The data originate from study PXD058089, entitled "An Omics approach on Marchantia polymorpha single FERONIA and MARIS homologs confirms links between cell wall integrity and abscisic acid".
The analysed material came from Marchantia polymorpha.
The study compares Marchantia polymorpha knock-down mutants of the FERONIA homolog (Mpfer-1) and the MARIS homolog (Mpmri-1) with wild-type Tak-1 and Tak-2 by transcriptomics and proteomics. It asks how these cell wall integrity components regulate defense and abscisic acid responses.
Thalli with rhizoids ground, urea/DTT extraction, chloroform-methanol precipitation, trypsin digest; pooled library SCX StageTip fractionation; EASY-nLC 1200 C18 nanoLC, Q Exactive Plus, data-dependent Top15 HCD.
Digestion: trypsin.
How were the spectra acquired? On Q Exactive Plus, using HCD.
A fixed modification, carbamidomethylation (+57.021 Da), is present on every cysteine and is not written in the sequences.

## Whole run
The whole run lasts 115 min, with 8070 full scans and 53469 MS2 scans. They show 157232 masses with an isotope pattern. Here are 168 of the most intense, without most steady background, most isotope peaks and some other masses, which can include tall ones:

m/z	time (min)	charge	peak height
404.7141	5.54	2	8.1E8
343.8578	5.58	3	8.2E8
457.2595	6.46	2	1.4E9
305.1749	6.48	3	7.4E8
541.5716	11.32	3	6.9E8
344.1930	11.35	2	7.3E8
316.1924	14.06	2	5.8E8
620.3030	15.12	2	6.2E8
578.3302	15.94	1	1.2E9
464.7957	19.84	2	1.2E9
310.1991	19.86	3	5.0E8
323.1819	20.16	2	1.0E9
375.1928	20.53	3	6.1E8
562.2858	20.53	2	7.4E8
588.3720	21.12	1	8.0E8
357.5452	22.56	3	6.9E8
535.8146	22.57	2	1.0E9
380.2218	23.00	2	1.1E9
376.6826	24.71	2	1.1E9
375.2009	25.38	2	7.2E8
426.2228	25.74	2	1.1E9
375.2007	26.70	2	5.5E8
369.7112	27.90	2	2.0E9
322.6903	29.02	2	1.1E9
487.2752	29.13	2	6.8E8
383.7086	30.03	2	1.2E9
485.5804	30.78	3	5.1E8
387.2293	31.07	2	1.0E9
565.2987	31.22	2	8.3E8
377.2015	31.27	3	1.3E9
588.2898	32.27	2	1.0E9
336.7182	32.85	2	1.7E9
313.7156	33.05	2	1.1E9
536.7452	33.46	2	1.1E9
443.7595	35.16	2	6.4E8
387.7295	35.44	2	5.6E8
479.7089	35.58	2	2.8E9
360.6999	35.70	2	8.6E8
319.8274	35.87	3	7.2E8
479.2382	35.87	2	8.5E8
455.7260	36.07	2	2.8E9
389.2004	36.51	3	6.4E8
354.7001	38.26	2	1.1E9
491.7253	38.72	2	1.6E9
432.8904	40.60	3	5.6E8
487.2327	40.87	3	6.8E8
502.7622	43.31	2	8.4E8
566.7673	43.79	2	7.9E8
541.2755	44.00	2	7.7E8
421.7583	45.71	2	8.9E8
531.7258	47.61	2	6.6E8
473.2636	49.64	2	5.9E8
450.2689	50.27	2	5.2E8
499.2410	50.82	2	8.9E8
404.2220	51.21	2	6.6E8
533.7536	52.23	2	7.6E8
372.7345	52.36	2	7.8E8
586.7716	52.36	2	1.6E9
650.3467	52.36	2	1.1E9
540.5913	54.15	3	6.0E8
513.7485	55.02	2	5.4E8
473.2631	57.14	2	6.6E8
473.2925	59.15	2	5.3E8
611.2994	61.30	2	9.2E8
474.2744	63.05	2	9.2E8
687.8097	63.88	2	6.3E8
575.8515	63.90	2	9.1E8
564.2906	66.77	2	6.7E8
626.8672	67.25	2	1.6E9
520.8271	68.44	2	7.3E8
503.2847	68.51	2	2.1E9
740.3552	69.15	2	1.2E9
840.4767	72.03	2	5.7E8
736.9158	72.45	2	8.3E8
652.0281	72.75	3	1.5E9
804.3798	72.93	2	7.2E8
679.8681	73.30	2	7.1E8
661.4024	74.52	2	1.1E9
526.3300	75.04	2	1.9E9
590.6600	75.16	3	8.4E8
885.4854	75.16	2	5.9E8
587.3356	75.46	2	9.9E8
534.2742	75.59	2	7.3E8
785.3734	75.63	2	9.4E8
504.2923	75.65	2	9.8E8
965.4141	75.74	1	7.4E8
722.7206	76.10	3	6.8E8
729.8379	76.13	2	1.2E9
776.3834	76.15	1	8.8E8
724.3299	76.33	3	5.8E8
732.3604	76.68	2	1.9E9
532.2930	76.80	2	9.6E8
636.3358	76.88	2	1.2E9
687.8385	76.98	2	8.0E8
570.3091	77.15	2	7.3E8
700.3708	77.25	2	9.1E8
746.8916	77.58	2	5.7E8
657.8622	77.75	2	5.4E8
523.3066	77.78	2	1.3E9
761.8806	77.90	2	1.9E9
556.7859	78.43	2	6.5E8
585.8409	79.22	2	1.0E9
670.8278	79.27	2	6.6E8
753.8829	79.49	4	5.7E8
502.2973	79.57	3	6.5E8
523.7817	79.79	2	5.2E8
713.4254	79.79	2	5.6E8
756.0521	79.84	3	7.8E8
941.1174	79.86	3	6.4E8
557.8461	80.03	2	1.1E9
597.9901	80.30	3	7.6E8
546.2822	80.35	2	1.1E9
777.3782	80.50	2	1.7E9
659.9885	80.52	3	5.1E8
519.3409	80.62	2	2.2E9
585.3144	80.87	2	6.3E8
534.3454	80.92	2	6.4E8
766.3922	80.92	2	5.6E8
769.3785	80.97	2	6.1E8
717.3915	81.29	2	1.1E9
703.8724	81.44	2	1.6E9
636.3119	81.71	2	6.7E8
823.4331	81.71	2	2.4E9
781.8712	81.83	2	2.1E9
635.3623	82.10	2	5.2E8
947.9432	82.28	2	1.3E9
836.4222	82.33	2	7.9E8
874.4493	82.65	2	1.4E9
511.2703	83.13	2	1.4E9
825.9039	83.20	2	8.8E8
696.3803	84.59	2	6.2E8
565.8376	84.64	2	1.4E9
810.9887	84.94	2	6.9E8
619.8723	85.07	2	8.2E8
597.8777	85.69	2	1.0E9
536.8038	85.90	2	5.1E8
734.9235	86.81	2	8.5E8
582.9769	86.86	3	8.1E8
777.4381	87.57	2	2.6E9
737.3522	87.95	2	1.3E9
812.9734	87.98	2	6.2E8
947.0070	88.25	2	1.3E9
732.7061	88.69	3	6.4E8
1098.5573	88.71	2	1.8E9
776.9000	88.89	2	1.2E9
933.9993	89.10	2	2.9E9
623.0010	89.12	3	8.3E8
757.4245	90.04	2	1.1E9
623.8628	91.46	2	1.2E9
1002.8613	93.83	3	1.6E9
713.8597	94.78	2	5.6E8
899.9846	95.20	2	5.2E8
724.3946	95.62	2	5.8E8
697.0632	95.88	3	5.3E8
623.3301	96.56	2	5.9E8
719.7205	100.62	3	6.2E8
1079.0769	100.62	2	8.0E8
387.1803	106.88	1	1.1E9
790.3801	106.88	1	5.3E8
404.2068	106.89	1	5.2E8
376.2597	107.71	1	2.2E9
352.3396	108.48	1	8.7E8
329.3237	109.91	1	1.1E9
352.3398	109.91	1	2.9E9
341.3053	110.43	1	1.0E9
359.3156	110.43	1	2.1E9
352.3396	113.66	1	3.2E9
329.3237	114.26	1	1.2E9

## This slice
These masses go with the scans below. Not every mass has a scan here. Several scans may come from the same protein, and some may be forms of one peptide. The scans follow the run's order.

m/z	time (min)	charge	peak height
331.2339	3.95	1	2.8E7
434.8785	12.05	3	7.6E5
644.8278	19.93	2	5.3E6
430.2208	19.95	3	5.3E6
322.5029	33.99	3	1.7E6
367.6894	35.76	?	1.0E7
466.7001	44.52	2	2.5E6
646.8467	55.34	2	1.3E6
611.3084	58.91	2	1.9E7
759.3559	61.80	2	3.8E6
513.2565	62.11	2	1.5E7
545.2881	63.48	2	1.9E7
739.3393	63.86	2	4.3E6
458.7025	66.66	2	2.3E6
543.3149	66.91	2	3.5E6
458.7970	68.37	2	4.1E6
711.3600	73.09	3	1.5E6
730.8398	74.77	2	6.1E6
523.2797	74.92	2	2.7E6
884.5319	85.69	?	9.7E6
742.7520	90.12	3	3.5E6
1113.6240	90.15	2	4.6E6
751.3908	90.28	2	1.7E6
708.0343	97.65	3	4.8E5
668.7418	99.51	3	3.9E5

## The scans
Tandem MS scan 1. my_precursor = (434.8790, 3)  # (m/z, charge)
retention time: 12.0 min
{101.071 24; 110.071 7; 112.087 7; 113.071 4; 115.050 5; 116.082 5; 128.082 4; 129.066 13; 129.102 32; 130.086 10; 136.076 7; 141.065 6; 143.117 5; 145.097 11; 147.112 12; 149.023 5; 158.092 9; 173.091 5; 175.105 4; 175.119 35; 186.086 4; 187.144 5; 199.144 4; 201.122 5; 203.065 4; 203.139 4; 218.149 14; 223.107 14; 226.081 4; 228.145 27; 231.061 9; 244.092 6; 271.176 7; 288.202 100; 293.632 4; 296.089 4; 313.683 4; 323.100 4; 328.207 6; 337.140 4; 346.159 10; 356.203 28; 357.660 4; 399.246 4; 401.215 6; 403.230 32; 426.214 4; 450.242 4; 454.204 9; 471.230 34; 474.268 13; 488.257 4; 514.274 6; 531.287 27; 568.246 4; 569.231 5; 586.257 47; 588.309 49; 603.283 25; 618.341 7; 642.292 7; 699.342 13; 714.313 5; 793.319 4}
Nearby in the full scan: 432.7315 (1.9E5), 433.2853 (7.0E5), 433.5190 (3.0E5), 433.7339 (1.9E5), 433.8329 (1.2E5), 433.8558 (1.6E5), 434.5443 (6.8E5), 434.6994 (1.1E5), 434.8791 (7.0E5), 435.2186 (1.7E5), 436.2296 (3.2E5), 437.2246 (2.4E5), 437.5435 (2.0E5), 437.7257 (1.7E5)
Match: RAQDDQGGADLR at M+1
Probability correct: 0.99
Source protein: Activating signal cointegrator 1 complex subunit 3 (AXG93_3893s1430, A0A176WBF2)
Peak identities:
Q immonium: 101.071
R-NH3 immonium: 112.087
internal GG: 115.050
internal GA: 129.066
y1-NH3: 158.092
y1: 175.119
internal QG: 186.086
internal DD-CO: 203.065
b2: 228.145
internal DD: 231.061
internal QD: 244.092
y2-NH3: 271.176
y2: 288.202
b5(2+): 293.632
a3: 328.207
b3: 356.203
b6(2+): 357.660
y3: 403.230
b4-NH3: 454.204
b4: 471.230
y4: 474.268
y5: 531.287
b5-H2O: 568.246
b5-NH3: 569.231
b5: 586.257
y6: 588.309
y7-NH3: 699.342
b6: 714.313

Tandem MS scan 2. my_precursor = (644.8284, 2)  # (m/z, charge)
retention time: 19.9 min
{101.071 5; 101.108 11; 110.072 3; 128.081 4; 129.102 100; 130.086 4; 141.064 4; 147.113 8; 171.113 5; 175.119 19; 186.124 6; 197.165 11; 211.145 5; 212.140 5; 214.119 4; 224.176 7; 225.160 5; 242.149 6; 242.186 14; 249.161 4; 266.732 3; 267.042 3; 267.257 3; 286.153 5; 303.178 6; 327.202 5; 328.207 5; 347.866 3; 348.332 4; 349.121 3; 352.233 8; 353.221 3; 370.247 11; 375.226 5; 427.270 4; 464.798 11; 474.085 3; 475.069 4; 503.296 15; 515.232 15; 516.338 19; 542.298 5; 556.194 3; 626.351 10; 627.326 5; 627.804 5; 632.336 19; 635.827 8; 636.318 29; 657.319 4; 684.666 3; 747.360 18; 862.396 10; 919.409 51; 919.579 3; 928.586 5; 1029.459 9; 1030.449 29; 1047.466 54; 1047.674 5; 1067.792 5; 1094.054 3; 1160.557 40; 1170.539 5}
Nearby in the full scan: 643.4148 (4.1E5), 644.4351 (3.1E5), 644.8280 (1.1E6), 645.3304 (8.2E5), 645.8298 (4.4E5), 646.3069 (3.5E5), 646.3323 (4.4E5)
Match: KLQGDDESIQR
Probability correct: 0.99
Source protein: GPI inositol-deacylase (AXG93_1478s1020, A0A176VKY3)
Peak identities:
Q immonium: 101.071
a1: 101.108
y1: 175.119
b2-H2O: 224.176
b2-NH3: 225.160
internal LQ: 242.149
b2: 242.186
y2-NH3: 286.153
y2: 303.178
b3-H2O: 352.233
b3-NH3: 353.221
b3: 370.247
b4: 427.270
y4: 503.296
y9-H2O(2+): 515.232
b5: 542.298
y5: 632.336
precursor-H2O(2+): 635.827
precursor-NH3(2+): 636.318
b6: 657.319
y6: 747.360
y7: 862.396
y8: 919.409
y9-H2O: 1029.459
y9-NH3: 1030.449
y9: 1047.466
y10: 1160.557

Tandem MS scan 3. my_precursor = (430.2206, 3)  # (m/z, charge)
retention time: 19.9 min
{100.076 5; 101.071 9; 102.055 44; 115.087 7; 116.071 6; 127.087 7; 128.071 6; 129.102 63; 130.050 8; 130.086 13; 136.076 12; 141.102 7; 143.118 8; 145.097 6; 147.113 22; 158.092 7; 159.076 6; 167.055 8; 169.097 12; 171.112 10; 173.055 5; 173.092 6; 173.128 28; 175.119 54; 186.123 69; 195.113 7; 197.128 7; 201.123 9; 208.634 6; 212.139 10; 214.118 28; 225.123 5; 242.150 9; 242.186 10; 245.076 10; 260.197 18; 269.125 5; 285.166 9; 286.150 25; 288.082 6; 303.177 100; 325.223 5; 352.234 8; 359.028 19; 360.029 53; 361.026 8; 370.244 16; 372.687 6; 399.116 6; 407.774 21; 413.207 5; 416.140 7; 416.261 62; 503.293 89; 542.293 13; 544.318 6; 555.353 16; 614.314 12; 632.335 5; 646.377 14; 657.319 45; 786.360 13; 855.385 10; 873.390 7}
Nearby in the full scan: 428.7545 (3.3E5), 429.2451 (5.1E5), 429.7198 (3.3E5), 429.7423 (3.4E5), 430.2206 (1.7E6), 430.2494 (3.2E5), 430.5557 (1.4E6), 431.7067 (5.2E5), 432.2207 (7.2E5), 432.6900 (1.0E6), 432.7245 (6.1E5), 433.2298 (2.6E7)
The same neutral mass as scan 2, at another charge and at about the same time. The peaks in common include scan 2's b2, b3, b5, b6, y1, y2, y4 and y5.
Match: KLQGDDESIQR
Probability correct: 0.99
Source protein: GPI inositol-deacylase (AXG93_1478s1020, A0A176VKY3)
Peak identities:
Q immonium: 101.071
E immonium: 102.055
y1-NH3: 158.092
internal GD: 173.055
internal SI-CO: 173.128
y1: 175.119
internal SI: 201.123
y3(2+): 208.634
internal LQ: 242.150
b2: 242.186
internal DE: 245.076
y2-H2O: 285.166
y2-NH3: 286.150
internal GDD: 288.082
y2: 303.177
b3-H2O: 352.234
b3: 370.244
internal QGDD: 416.140
y3: 416.261
y4: 503.293
b5: 542.293
y5: 632.335
b6: 657.319
b7: 786.360
b8-H2O: 855.385
b8: 873.390

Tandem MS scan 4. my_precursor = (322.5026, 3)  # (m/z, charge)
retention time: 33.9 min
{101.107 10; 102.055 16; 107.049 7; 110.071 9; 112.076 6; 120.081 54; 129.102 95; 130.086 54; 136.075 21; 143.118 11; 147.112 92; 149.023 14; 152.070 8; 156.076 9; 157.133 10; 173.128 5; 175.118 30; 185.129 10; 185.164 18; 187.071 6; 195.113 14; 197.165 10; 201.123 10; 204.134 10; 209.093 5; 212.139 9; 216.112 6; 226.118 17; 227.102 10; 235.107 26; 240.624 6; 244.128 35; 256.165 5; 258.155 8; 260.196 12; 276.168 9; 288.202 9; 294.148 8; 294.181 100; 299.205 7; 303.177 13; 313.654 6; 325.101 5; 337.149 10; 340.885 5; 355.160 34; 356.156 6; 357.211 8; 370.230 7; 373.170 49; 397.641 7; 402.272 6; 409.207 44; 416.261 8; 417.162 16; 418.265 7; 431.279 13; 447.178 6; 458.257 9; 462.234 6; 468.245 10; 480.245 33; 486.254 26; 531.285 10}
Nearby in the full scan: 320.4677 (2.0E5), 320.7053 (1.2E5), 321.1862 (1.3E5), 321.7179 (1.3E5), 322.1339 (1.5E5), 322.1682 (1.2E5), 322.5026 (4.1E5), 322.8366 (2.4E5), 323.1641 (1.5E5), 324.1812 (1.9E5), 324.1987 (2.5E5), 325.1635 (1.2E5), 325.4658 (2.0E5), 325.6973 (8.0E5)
Match: KDELADFK
Probability correct: 0.99
Source protein: Importin N-terminal domain-containing protein (MARPO_0187s0007, A0A2R6W1F3)
Peak identities:
a1: 101.107
E immonium: 102.055
F immonium: 120.081
y1-H2O: 129.102
y1-NH3: 130.086
y1: 147.112
internal LA-CO: 157.133
internal LA: 185.129
internal AD: 187.071
b2-H2O: 226.118
b2-NH3: 227.102
y4(2+): 240.624
b2: 244.128
y2-H2O: 276.168
y2: 294.181
b3-H2O: 355.160
b3: 373.170
y3: 409.207
a4: 458.257
y4-H2O: 462.234
b4-H2O: 468.245
y4: 480.245
b4: 486.254

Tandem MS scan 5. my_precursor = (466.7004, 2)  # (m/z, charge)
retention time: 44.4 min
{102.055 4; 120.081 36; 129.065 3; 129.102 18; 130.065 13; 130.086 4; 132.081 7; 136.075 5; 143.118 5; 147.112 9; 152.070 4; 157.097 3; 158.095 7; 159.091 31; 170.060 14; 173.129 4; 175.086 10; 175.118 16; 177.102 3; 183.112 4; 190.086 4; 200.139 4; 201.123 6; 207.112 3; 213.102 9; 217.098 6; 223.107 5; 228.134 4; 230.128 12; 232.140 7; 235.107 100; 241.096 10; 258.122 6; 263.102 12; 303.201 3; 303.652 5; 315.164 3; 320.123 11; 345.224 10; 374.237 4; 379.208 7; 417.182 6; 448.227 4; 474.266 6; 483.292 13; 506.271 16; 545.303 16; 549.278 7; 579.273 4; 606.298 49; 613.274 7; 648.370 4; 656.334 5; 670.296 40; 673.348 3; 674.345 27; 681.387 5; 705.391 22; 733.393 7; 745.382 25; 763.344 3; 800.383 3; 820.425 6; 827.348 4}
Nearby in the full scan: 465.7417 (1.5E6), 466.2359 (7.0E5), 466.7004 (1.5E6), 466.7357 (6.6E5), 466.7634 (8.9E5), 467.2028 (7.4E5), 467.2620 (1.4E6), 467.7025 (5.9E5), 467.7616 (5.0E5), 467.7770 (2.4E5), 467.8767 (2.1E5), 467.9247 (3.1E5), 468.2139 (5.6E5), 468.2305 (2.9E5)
Match: DFGM[Oxidation]SGFR
Probability correct: 0.95
Source protein: Aminotransferase class I/classII large domain-containing protein (Mp_1g17180, A0AAF6AR45)
Peak identities:
F immonium: 120.081
y1: 175.118
a2: 235.107
b2: 263.102
b3: 320.123
y3: 379.208
y4-H2O: 448.227
y5-CH4SO: 549.278
y6-CH4SO: 606.298
y5: 613.274
y6: 670.296

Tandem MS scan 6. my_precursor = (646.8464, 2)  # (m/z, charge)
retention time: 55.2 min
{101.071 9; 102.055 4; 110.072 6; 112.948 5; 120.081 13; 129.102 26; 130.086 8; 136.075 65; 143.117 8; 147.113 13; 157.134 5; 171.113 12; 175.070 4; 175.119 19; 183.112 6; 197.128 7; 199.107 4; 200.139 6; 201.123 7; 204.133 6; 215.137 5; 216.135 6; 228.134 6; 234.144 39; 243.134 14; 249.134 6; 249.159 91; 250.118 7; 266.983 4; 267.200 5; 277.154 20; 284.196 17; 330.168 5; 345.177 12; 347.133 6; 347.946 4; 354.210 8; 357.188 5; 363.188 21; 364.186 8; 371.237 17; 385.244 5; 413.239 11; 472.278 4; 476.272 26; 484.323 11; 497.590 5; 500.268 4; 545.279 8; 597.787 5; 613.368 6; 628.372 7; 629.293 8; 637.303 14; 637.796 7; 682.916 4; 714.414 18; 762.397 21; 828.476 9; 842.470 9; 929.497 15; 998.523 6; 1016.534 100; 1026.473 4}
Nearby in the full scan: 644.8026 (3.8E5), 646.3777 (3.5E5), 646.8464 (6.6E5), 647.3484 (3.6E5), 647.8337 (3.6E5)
Match: YISSQTELPVR
Probability correct: 0.99
Source protein: Activating signal cointegrator 1 complex subunit 3 (AXG93_3893s1430, A0A176WBF2)
Peak identities:
Q immonium: 101.071
E immonium: 102.055
Y immonium: 136.075
internal SS: 175.070
y1: 175.119
internal IS-H2O: 183.112
internal PV: 197.128
internal IS: 201.123
internal EL-CO: 215.137
internal EL: 243.134
a2: 249.159
b2: 277.154
y3-NH3: 354.210
b3: 364.186
y3: 371.237
y4: 484.323
y5: 613.368
y6: 714.414
y7: 842.470
y8: 929.497
y9-H2O: 998.523
y9: 1016.534

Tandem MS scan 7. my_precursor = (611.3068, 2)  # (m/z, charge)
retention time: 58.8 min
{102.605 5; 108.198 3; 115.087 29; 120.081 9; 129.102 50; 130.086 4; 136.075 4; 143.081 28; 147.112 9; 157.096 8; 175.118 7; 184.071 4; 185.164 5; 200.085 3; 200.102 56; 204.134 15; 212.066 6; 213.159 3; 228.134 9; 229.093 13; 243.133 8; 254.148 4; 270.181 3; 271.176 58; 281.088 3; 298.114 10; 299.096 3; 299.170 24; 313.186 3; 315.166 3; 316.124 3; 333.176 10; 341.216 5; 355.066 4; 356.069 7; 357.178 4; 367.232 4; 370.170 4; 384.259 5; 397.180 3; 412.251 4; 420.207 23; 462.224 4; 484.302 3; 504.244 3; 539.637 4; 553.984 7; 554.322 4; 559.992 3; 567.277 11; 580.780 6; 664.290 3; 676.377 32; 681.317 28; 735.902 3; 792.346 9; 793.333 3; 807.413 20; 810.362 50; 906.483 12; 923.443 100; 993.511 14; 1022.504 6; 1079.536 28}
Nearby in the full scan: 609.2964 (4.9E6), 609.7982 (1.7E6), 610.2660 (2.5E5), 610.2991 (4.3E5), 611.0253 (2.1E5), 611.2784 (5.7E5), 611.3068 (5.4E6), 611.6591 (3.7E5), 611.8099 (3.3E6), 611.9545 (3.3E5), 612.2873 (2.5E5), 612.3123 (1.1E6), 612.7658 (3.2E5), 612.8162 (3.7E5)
Match: AAGVLENFSEGK
Probability correct: 0.99
Source protein: B12D protein (Mp_3g04470, A0AAF6AXE0)
Peak identities:
a2: 115.087
F immonium: 120.081
y1-H2O: 129.102
y1-NH3: 130.086
b2: 143.081
y1: 147.112
internal GV: 157.096
internal VL-CO: 185.164
b3: 200.102
y2: 204.134
internal VL: 213.159
internal AGV: 228.134
internal LE: 243.133
internal GVL: 270.181
a4: 271.176
b4: 299.170
y3-H2O: 315.166
y3: 333.176
internal AGVL: 341.216
internal LEN: 357.178
a5: 384.259
b5: 412.251
y4: 420.207
y8(2+): 462.224
internal LENF: 504.244
y5: 567.277
y6-NH3: 664.290
y6: 681.317
y7-H2O: 792.346
y7-NH3: 793.333
y7: 810.362
y8: 923.443
y9: 1022.504
y10: 1079.536

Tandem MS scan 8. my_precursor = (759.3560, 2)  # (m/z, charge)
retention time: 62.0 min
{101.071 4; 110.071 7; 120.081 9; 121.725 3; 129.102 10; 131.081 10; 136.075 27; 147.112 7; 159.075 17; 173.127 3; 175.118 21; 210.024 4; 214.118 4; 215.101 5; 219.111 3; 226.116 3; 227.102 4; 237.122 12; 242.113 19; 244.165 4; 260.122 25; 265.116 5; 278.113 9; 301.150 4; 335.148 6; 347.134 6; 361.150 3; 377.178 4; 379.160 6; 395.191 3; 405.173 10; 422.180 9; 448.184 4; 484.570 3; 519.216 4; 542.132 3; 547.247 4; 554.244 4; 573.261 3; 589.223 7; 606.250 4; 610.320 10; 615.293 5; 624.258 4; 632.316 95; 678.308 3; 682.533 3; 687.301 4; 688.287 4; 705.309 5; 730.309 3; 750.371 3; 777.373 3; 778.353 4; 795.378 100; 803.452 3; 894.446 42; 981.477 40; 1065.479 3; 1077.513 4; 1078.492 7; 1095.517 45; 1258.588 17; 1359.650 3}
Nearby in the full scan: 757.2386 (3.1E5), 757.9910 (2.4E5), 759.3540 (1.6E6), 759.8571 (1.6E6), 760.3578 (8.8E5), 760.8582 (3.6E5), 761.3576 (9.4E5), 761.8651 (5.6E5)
Match: SATYNSVYPLSCR
Probability correct: 0.99
Source protein: GDSL esterase/lipase (AXG93_4874s1010, A0A176WER6)
Peak identities:
a2: 131.081
Y immonium: 136.075
b2: 159.075
y1: 175.118
internal TY-CO: 237.122
b3-H2O: 242.113
b3: 260.122
internal TY: 265.116
internal YN: 278.113
internal NSV: 301.150
y2: 335.148
internal LSC: 361.150
internal TYN: 379.160
b4-H2O: 405.173
y3: 422.180
b5-H2O: 519.216
b6-H2O: 606.250
y5-NH3: 615.293
b6: 624.258
y5: 632.316
y6-H2O: 777.373
y6-NH3: 778.353
y6: 795.378
y7: 894.446
y8: 981.477
y9-H2O: 1077.513
y9-NH3: 1078.492
y9: 1095.517
y10: 1258.588

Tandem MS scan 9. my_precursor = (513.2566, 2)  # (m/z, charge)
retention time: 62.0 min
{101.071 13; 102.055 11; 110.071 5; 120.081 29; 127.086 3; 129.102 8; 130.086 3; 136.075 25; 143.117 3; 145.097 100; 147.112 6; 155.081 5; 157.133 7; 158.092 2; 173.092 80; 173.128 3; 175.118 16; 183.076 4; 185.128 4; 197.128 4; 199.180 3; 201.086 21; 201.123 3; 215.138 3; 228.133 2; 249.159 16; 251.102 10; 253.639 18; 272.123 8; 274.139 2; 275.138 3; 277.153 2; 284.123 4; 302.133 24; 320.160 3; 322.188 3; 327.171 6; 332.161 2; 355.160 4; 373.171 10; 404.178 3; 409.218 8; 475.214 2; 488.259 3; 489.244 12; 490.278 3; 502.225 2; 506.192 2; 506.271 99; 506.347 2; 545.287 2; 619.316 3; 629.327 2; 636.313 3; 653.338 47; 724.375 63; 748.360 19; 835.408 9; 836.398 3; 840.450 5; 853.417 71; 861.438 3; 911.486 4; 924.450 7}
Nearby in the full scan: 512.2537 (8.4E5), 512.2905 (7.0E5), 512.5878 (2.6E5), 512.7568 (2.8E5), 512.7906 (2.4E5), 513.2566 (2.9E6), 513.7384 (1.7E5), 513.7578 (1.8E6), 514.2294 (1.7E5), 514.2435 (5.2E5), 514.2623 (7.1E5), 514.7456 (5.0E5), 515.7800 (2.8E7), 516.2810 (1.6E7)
Match: TAEAFPSFR
Probability correct: 0.99
Source protein: GPI inositol-deacylase (AXG93_1478s1020, A0A176VKY3)
Peak identities:
E immonium: 102.055
F immonium: 120.081
a2: 145.097
b2-H2O: 155.081
y1-NH3: 158.092
b2: 173.092
y1: 175.118
internal AE-H2O: 183.076
internal AE: 201.086
y4(2+): 253.639
internal AEA: 272.123
a3: 274.139
b3-H2O: 284.123
b3: 302.133
y2: 322.188
y5(2+): 327.171
internal FPS: 332.161
b4-H2O: 355.160
b4: 373.171
y3: 409.218
y4-H2O: 488.259
y4-NH3: 489.244
b5-H2O: 502.225
y4: 506.271
y5-NH3: 636.313
y5: 653.338
y6: 724.375
y7-H2O: 835.408
y7-NH3: 836.398
y7: 853.417
y8: 924.450

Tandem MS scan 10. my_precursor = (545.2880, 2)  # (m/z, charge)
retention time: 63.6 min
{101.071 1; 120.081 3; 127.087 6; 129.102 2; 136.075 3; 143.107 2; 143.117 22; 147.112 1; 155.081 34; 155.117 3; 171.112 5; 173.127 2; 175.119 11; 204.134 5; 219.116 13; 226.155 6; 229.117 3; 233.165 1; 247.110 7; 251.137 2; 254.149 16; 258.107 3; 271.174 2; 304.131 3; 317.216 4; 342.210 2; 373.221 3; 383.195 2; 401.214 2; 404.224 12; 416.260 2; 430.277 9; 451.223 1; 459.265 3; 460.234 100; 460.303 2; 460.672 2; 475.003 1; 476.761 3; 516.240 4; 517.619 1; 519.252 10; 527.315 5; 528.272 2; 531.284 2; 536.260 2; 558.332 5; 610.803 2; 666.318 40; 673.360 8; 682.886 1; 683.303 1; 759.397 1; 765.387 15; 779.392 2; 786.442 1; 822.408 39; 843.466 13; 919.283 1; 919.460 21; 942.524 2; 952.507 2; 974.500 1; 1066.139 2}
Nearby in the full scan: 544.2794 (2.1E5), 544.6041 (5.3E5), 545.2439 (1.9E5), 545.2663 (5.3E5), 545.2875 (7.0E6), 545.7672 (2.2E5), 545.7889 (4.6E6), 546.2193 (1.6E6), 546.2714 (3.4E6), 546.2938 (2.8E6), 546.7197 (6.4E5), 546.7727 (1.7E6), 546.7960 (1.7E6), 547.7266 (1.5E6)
Match: GIPGVFDQTR
Probability correct: 0.99
Source protein: GPI inositol-deacylase (AXG93_1478s1020, A0A176VKY3)
Peak identities:
Q immonium: 101.071
F immonium: 120.081
internal PG-CO: 127.087
a2: 143.117
internal PG: 155.081
b2: 171.112
y1: 175.119
internal PGV: 254.149
y6(2+): 383.195
internal PGVF: 401.214
y3: 404.224
y8-H2O(2+): 451.223
y8(2+): 460.234
internal PGVFD: 516.240
y4: 519.252
y5: 666.318
y6: 765.387
y7: 822.408
y8: 919.460

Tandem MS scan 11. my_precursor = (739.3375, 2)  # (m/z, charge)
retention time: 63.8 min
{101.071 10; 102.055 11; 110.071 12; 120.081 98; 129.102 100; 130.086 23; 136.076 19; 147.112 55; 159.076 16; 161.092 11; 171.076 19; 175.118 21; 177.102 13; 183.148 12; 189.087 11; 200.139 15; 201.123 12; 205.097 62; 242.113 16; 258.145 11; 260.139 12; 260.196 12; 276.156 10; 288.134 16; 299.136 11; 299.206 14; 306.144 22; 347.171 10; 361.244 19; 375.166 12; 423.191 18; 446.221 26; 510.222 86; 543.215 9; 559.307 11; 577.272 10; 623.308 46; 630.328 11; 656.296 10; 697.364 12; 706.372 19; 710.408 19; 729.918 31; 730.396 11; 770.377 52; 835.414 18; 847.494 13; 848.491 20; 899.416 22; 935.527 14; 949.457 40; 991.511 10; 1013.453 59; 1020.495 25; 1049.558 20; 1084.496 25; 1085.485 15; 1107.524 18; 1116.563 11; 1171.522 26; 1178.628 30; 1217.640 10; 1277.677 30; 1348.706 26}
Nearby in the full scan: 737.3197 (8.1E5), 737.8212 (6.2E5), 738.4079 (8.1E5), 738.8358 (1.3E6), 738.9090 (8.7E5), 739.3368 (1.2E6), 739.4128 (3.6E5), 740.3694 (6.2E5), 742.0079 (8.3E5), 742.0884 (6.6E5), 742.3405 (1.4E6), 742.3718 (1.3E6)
Match: FGTSANEFISM[Oxidation]EK at M+1
Probability correct: 0.99
Source protein: Aminotransferase class I/classII large domain-containing protein (Mp_1g17180, A0AAF6AR45)
Peak identities:
E immonium: 102.055
F immonium: 120.081
y1-H2O: 129.102
y1-NH3: 130.086
y1: 147.112
internal GT: 159.076
internal TS-CO: 161.092
internal TS-H2O: 171.076
a2: 177.102
internal TS: 189.087
internal IS: 201.123
b2: 205.097
y2-H2O: 258.145
y2: 276.156
b3-H2O: 288.134
b3: 306.144
b4-H2O: 375.166
y3: 423.191
y4-CH4SO: 446.221
y4: 510.222
y5-CH4SO: 559.307
y5: 623.308
y12-H2O(2+): 656.296
y6-CH4SO: 706.372
y6: 770.377
y7-CH4SO: 835.414
y7: 899.416
y8-CH4SO: 949.457
y8: 1013.453
y9-CH4SO: 1020.495
y9: 1084.496
y10-CH4SO: 1107.524
y10: 1171.522

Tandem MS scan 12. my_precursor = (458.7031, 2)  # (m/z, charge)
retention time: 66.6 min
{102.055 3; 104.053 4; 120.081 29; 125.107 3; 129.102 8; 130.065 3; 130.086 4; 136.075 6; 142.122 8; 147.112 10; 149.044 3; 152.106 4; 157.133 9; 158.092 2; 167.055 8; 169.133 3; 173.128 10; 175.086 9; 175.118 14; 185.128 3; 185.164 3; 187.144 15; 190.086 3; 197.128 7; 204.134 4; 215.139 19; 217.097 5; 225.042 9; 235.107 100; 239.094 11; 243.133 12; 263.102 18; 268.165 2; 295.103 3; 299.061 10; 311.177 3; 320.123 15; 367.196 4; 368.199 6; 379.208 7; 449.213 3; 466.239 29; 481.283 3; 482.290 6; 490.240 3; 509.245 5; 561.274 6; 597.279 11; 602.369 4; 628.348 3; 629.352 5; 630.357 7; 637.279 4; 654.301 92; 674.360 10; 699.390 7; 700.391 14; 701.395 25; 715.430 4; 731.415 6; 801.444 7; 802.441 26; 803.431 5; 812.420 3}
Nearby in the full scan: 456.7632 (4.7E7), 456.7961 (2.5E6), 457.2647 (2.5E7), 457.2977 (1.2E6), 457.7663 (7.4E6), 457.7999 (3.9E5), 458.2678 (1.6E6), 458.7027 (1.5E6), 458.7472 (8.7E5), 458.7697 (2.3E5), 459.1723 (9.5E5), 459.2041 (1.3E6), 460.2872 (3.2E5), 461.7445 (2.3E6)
Relative to scan 5, this peptide measures about 15.99 Da lighter. Shared peaks include scan 5's b2, b3, y1 and y3. Shifted by that mass: scan 5's y5 to 597.279, y6 to 654.301.
Match: DFGMSGFR
Probability correct: 0.99
Source protein: Aminotransferase class I/classII large domain-containing protein (Mp_1g17180, A0AAF6AR45)
Peak identities:
M immonium: 104.053
F immonium: 120.081
y1-NH3: 158.092
y1: 175.118
a2: 235.107
b2: 263.102
b3: 320.123
y3: 379.208
y4-NH3: 449.213
y4: 466.239
y5: 597.279
y6-NH3: 637.279
y6: 654.301

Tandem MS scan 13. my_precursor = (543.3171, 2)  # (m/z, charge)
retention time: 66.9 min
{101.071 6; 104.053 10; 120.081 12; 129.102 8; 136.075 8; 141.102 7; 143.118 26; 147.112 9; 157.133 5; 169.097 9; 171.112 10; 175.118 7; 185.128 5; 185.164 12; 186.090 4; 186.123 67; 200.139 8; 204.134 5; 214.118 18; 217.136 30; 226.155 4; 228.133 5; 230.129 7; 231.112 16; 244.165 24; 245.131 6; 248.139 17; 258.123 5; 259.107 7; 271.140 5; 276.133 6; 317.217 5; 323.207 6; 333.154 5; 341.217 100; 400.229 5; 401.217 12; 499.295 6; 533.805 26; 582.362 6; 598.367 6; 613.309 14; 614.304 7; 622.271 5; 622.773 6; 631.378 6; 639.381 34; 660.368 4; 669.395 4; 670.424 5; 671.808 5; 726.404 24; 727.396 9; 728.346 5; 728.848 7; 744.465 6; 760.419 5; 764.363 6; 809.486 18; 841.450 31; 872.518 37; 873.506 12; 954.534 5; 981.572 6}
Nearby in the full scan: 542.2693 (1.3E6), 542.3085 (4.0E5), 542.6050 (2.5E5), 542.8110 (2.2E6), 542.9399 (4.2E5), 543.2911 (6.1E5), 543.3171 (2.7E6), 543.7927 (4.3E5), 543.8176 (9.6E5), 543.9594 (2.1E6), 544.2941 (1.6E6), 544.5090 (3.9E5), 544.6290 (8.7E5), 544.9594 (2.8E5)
Match: NVGAINSLIGK
Probability correct: 0.95
Source protein: Activating signal cointegrator 1 complex subunit 3 (AXG93_3893s1430, A0A176WBF2)
Peak identities:
y1-H2O: 129.102
y1: 147.112
a2: 186.123
y2: 204.134
b2: 214.118
b3: 271.140
y3: 317.217
y6: 631.378
y7: 744.465
y9: 872.518
Further peaks fit a co-eluting peptide: QFGIGGALPPK/2 at m/z 542.81, with y2 244.165, b2 276.133, b3 333.154, y3 341.217, y6 582.362, y7 639.381, y9 809.486, b9 841.450

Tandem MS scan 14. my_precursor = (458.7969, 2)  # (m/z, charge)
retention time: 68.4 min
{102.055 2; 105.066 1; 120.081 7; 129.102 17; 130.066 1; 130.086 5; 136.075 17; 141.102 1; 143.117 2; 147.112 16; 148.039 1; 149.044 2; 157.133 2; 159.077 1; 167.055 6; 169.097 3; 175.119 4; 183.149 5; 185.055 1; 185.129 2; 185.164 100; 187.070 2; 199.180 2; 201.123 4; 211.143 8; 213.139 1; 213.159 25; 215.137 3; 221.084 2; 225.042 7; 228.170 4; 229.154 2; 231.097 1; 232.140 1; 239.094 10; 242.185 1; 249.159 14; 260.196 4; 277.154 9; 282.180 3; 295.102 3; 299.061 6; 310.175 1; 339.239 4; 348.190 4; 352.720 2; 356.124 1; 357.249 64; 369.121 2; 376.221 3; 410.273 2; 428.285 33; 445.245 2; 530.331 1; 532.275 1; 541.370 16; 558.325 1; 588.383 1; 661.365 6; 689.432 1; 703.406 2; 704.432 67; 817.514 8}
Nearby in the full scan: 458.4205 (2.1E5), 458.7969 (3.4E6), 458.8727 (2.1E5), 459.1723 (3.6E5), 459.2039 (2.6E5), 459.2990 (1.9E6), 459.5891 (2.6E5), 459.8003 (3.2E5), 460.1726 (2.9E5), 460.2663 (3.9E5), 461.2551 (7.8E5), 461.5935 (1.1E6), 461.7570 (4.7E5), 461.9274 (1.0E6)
Match: VIYIAPLK
Probability correct: 0.99
Source protein: Activating signal cointegrator 1 complex subunit 3 (AXG93_3893s1430, A0A176WBF2)
Peak identities:
y1-H2O: 129.102
y1-NH3: 130.086
Y immonium: 136.075
internal AP-CO: 141.102
y1: 147.112
internal IA-CO: 157.133
internal AP: 169.097
internal PL-CO: 183.149
internal IA: 185.129
a2: 185.164
internal PL: 211.143
b2: 213.159
y2-H2O: 242.185
internal IY-CO: 249.159
y2: 260.196
internal IY: 277.154
internal IAP: 282.180
y3-H2O: 339.239
internal YIA: 348.190
y6(2+): 352.720
y3: 357.249
b3: 376.221
y4-H2O: 410.273
y4: 428.285
internal YIAP: 445.245
y5: 541.370
y6: 704.432
y7: 817.514

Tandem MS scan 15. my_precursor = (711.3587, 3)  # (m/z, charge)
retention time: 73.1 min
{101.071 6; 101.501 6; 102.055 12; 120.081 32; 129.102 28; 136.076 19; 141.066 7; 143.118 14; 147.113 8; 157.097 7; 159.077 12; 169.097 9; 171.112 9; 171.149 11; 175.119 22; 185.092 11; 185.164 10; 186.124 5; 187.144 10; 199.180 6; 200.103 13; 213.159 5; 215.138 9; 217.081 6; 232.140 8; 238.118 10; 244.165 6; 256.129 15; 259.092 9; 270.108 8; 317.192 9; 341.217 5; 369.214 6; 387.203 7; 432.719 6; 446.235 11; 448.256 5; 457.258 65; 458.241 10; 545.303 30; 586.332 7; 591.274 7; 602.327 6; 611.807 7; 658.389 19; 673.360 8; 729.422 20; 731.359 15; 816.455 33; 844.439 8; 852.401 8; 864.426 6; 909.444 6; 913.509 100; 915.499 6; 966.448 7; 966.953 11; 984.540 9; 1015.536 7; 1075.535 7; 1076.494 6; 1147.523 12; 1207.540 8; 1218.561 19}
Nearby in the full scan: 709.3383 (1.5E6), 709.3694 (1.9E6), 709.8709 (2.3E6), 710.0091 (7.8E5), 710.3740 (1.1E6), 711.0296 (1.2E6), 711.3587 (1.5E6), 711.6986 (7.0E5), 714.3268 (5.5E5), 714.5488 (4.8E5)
Match: ASEEESKPAFAAPSAIVEAAR at M+1
Probability correct: 0.99
Source protein: AAA+ ATPase domain-containing protein (AXG93_312s1050, A0A176W931)
Peak identities:
E immonium: 102.055
F immonium: 120.081
b2-H2O: 141.066
internal PS-CO: 157.097
b2: 159.077
internal PA: 169.097
y1: 175.119
internal PS: 185.092
internal IV-CO: 185.164
internal IV: 213.159
internal SE: 217.081
internal APS-H2O: 238.118
internal APS: 256.129
internal EE: 259.092
b3-H2O: 270.108
y3: 317.192
internal PSAI: 369.214
internal PAFA: 387.203
y4: 446.235
y9-H2O(2+): 448.256
y9(2+): 457.258
internal PAFAA: 458.241
y5: 545.303
y6: 658.389
y7: 729.422
y8: 816.455
y9: 913.509
y10: 984.540
b10: 1076.494
b11: 1147.523
b12: 1218.561

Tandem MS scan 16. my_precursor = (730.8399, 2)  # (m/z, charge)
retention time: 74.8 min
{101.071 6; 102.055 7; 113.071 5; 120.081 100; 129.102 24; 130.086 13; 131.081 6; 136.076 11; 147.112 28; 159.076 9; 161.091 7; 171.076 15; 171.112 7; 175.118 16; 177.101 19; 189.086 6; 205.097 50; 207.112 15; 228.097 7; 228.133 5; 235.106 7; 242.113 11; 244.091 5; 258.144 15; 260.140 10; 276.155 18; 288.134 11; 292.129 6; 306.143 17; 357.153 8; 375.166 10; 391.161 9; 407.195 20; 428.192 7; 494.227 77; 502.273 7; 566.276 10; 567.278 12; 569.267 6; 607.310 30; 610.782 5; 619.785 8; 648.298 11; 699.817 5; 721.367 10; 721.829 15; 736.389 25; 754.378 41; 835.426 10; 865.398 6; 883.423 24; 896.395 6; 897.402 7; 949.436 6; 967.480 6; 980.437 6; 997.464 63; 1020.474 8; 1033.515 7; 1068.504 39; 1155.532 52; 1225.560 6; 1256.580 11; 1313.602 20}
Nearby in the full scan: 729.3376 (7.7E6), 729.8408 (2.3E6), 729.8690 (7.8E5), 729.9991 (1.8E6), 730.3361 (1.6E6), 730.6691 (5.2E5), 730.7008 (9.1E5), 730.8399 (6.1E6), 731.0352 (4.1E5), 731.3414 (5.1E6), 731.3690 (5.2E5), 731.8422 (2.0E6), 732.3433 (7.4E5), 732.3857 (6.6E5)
Match: FGTSANEFISMEK
Probability correct: 0.99
Source protein: Aminotransferase class I/classII large domain-containing protein (Mp_1g17180, A0AAF6AR45)
Peak identities:
E immonium: 102.055
F immonium: 120.081
y1-H2O: 129.102
y1-NH3: 130.086
internal GT-CO: 131.081
y1: 147.112
internal GT: 159.076
internal TS-CO: 161.091
internal TS-H2O: 171.076
a2: 177.101
internal TS: 189.086
b2: 205.097
internal NE: 244.091
y2-H2O: 258.144
y2: 276.155
b3-H2O: 288.134
b3: 306.143
b4-H2O: 375.166
internal NEF: 391.161
y3: 407.195
y4: 494.227
y10-H2O(2+): 569.267
y5: 607.310
y11-H2O(2+): 619.785
y12-H2O(2+): 648.298
precursor-H2O(2+): 721.829
y6: 754.378
y7: 883.423
b9-H2O: 949.436
y8-NH3: 980.437
y8: 997.464
y9: 1068.504
y10: 1155.532
y11: 1256.580
y12: 1313.602

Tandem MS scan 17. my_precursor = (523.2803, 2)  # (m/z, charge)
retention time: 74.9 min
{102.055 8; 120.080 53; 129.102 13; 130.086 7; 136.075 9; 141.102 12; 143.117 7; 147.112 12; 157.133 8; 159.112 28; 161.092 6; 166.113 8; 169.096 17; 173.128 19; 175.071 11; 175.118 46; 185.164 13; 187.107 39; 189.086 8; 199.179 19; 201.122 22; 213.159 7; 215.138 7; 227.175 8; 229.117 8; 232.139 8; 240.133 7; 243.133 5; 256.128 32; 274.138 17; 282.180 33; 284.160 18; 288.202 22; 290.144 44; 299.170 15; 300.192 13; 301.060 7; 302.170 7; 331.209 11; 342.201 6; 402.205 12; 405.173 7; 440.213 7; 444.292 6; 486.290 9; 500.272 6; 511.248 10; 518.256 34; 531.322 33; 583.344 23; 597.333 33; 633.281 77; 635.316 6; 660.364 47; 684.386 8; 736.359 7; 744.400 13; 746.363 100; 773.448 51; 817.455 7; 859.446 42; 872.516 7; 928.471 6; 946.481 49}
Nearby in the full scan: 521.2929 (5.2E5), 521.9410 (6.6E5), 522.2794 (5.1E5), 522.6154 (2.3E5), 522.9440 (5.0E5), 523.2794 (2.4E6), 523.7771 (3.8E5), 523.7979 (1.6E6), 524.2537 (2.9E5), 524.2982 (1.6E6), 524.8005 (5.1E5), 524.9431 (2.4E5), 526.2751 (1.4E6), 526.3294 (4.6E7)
Match: VSILDLDDR
Probability correct: 0.99
Source protein: Uncharacterized protein (AXG93_685s1040, A0A176WI53)
Peak identities:
a2: 159.112
b2-H2O: 169.096
internal SI-CO: 173.128
y1: 175.118
b2: 187.107
internal IL-CO: 199.179
internal SI: 201.122
internal IL: 227.175
internal LD: 229.117
b3-H2O: 282.180
y2: 290.144
b3: 300.192
internal ILD: 342.201
y3: 405.173
y4: 518.256
y5: 633.281
y6: 746.363
y7: 859.446
y8-H2O: 928.471
y8: 946.481
Further peaks fit a co-eluting peptide: SSVLESIVGR/2 at m/z 523.80, with b2 175.071, y2 232.139, b3 274.138, y3 331.209, y4 444.292, y5 531.322, y6 660.364, y7 773.448, y8 872.516

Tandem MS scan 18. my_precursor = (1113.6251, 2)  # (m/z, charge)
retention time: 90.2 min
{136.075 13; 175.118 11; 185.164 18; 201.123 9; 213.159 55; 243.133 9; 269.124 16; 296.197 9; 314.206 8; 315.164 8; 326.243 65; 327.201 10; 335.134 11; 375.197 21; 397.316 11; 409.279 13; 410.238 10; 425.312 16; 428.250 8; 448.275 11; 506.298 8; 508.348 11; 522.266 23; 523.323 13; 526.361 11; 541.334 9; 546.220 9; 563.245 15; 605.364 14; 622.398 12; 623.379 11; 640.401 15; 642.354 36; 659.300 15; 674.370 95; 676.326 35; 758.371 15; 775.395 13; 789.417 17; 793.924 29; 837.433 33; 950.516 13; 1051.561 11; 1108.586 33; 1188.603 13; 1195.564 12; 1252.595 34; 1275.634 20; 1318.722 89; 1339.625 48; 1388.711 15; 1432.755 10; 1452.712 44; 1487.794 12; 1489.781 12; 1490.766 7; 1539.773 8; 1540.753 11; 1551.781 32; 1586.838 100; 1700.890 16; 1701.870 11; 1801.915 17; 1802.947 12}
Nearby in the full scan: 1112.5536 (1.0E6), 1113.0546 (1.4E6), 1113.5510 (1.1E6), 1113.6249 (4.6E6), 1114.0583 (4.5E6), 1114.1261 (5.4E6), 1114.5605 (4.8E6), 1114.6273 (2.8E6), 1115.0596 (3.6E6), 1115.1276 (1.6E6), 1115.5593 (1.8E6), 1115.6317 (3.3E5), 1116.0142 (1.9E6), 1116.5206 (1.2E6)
Match: VLLVTNPGNPLGTLYPESTLK
Probability correct: 0.99
Source protein: Aminotransferase class I/classII large domain-containing protein (Mp_1g17180, A0AAF6AR45)
Peak identities:
Y immonium: 136.075
a2: 185.164
internal VT: 201.123
b2: 213.159
internal NPG: 269.124
internal LVT-H2O: 296.197
internal LVT: 314.206
internal VTN: 315.164
b3: 326.243
a4: 397.316
b4: 425.312
internal LVTN: 428.250
y4: 448.275
b5-H2O: 508.348
b5: 526.361
b6-NH3: 623.379
b6: 640.401
y6: 674.370
y15(2+): 793.924
y7: 837.433
y8: 950.516
y9: 1051.561
y10: 1108.586
y12: 1318.722
y13: 1432.755
y14: 1489.781
y15: 1586.838
y16: 1700.890
y17: 1801.915
Further peaks fit a co-eluting peptide: DLYGNIVLSGGTTM[Oxidation]FPGIAER/2 at m/z 1114.06, with y1 175.118, y3 375.197, b5 563.245, y6 642.354, b6 676.326, b7 775.395, y7 789.417, y12 1252.595, y13 1339.625, y14 1452.712, y15 1551.781

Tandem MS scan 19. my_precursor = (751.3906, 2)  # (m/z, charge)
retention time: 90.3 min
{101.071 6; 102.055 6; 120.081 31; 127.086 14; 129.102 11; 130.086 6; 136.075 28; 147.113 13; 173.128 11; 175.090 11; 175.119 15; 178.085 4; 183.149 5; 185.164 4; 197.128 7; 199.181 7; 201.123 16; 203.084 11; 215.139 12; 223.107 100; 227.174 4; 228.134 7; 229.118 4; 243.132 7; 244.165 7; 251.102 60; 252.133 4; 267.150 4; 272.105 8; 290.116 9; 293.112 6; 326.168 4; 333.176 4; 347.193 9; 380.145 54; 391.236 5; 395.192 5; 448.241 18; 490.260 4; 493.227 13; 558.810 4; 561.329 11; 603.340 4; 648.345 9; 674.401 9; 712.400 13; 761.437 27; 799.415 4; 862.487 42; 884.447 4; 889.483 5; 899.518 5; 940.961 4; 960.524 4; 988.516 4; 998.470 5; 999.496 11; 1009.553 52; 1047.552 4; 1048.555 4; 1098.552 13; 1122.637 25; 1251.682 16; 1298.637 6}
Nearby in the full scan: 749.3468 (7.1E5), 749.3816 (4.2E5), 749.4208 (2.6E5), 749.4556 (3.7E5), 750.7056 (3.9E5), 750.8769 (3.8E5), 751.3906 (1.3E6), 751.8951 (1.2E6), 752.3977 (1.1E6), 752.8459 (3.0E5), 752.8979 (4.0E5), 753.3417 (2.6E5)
Match: SYELFTSLLTAEK
Probability correct: 0.99
Source protein: Aminotransferase class I/classII large domain-containing protein (Mp_1g17180, A0AAF6AR45)
Peak identities:
E immonium: 102.055
F immonium: 120.081
y1-H2O: 129.102
y1-NH3: 130.086
Y immonium: 136.075
y1: 147.113
internal SL-CO: 173.128
internal LT-H2O: 197.128
internal LL-CO: 199.181
internal SL: 201.123
internal LT: 215.139
a2: 223.107
internal LL: 227.174
internal EL: 243.132
b2: 251.102
internal YE: 293.112
y3: 347.193
b3: 380.145
y4: 448.241
b4: 493.227
y5: 561.329
y6: 674.401
y7: 761.437
y8: 862.487
y9: 1009.553
y10: 1122.637
y11: 1251.682

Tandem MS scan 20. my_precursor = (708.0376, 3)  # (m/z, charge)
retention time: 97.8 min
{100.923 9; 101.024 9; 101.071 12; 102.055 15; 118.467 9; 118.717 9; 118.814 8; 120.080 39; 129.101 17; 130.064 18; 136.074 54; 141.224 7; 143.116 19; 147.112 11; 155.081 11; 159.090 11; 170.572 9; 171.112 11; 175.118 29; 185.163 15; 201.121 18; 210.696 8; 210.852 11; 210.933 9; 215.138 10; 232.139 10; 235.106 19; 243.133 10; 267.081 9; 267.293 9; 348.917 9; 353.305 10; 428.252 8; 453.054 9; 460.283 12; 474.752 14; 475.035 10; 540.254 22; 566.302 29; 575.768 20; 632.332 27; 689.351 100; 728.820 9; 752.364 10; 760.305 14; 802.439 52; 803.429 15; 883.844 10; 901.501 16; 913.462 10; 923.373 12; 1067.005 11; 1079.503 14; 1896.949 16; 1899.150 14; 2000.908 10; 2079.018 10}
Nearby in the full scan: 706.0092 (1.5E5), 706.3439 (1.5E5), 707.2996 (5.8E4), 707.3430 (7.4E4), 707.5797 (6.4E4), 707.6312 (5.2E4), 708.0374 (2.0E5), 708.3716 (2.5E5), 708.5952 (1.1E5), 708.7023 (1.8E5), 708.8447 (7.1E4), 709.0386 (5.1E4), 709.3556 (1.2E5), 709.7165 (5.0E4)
Match: YAVADM[Oxidation]LLDAAAVLGGDATLR
Probability correct: 0.90
Source protein: Importin N-terminal domain-containing protein (MARPO_0187s0007, A0A2R6W1F3)
Peak identities:
Y immonium: 136.074
y1: 175.118
b2: 235.106
y4: 460.283
y6: 632.332
y7: 689.351
y8: 802.439
y9: 901.501
b10: 1079.503

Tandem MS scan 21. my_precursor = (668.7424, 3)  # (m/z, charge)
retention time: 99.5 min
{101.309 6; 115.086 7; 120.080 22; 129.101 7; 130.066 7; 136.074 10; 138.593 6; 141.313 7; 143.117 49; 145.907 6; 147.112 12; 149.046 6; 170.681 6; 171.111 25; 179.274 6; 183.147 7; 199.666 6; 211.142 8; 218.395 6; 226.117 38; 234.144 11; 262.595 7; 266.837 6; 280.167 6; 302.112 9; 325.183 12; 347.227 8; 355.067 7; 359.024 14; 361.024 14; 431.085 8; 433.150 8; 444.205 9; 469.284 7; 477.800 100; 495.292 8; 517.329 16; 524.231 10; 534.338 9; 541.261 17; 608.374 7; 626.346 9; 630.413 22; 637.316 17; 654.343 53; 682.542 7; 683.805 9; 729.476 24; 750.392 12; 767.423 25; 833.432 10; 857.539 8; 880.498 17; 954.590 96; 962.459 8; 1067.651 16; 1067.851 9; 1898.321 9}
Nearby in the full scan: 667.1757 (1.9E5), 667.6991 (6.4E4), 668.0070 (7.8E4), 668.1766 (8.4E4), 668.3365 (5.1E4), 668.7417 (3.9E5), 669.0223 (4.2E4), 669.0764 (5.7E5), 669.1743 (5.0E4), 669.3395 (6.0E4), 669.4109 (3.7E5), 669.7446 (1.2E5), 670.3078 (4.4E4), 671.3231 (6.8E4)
Match: AVPLSENLILPQVLGILSK
Probability correct: 0.99
Source protein: Importin N-terminal domain-containing protein (MARPO_0187s0007, A0A2R6W1F3)
Peak identities:
y1-H2O: 129.101
a2: 143.117
y1: 147.112
b2: 171.111
internal PL-CO: 183.147
internal PL: 211.142
internal PQ: 226.117
y2: 234.144
internal PQV: 325.183
y3: 347.227
internal LSEN: 444.205
y9-NH3(2+): 469.284
y9(2+): 477.800
internal PQVLG: 495.292
y5: 517.329
y10(2+): 534.338
internal PLSEN: 541.261
internal PQVLGI: 608.374
y6: 630.413
internal PLSENL: 654.343
y7: 729.476
y8: 857.539
y9: 954.590

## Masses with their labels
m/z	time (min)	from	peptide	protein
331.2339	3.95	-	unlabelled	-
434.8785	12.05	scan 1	RAQDDQGGADLR at M+1	Activating signal cointegrator 1 complex subunit 3 (A0A176WBF2)
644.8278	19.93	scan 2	KLQGDDESIQR	GPI inositol-deacylase (A0A176VKY3)
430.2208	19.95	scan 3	KLQGDDESIQR	GPI inositol-deacylase (A0A176VKY3)
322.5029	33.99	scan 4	KDELADFK	Importin N-terminal domain-containing protein (A0A2R6W1F3)
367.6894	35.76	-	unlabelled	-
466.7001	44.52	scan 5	DFGM[Oxidation]SGFR	Aminotransferase class I/classII large domain-containing protein (A0AAF6AR45)
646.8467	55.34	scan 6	YISSQTELPVR	Activating signal cointegrator 1 complex subunit 3 (A0A176WBF2)
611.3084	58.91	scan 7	AAGVLENFSEGK	B12D protein (A0AAF6AXE0)
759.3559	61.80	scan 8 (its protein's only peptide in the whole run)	SATYNSVYPLSCR	GDSL esterase/lipase (A0A176WER6) (rests on one peptide)
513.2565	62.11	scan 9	TAEAFPSFR	GPI inositol-deacylase (A0A176VKY3)
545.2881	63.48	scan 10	GIPGVFDQTR	GPI inositol-deacylase (A0A176VKY3)
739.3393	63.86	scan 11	FGTSANEFISM[Oxidation]EK at M+1	Aminotransferase class I/classII large domain-containing protein (A0AAF6AR45)
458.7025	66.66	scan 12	DFGMSGFR	Aminotransferase class I/classII large domain-containing protein (A0AAF6AR45)
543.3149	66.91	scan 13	NVGAINSLIGK	Activating signal cointegrator 1 complex subunit 3 (A0A176WBF2)
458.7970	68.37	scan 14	VIYIAPLK	Activating signal cointegrator 1 complex subunit 3 (A0A176WBF2)
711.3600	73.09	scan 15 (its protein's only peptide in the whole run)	ASEEESKPAFAAPSAIVEAAR at M+1	AAA+ ATPase domain-containing protein (A0A176W931) (rests on one peptide)
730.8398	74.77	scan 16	FGTSANEFISMEK	Aminotransferase class I/classII large domain-containing protein (A0AAF6AR45)
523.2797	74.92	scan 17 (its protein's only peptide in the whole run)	VSILDLDDR	Uncharacterized protein (A0A176WI53) (rests on one peptide)
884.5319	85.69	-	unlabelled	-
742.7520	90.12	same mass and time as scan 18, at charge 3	VLLVTNPGNPLGTLYPESTLK	Aminotransferase class I/classII large domain-containing protein (A0AAF6AR45)
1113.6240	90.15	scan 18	VLLVTNPGNPLGTLYPESTLK	Aminotransferase class I/classII large domain-containing protein (A0AAF6AR45)
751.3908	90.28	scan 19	SYELFTSLLTAEK	Aminotransferase class I/classII large domain-containing protein (A0AAF6AR45)
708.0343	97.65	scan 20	YAVADM[Oxidation]LLDAAAVLGGDATLR	Importin N-terminal domain-containing protein (A0A2R6W1F3)
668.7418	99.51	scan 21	AVPLSENLILPQVLGILSK	Importin N-terminal domain-containing protein (A0A2R6W1F3)

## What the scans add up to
- Scans 1, 6, 13 and 14: 4 peptides of Activating signal cointegrator 1 complex subunit 3 (AXG93_3893s1430, A0A176WBF2). These scans cover residues 240-251, 402-412, 1345-1352 and 1445-1455 of its 2104 residues.
- Scans 2, 3, 9 and 10: 3 peptides of GPI inositol-deacylase (AXG93_1478s1020, A0A176VKY3). These scans cover residues 78-88, 246-255 and 326-334 of its 404 residues.
- Scans 4, 20 and 21: 3 peptides of Importin N-terminal domain-containing protein (MARPO_0187s0007, A0A2R6W1F3). These scans cover residues 425-432, 436-456 and 493-511 of its 989 residues.
- Scans 5, 11, 12, 16, 18 and 19: 4 peptides of Aminotransferase class I/classII large domain-containing protein (Mp_1g17180, A0AAF6AR45). These scans cover residues 205-225, 249-261, 290-297 and 353-365 of its 461 residues.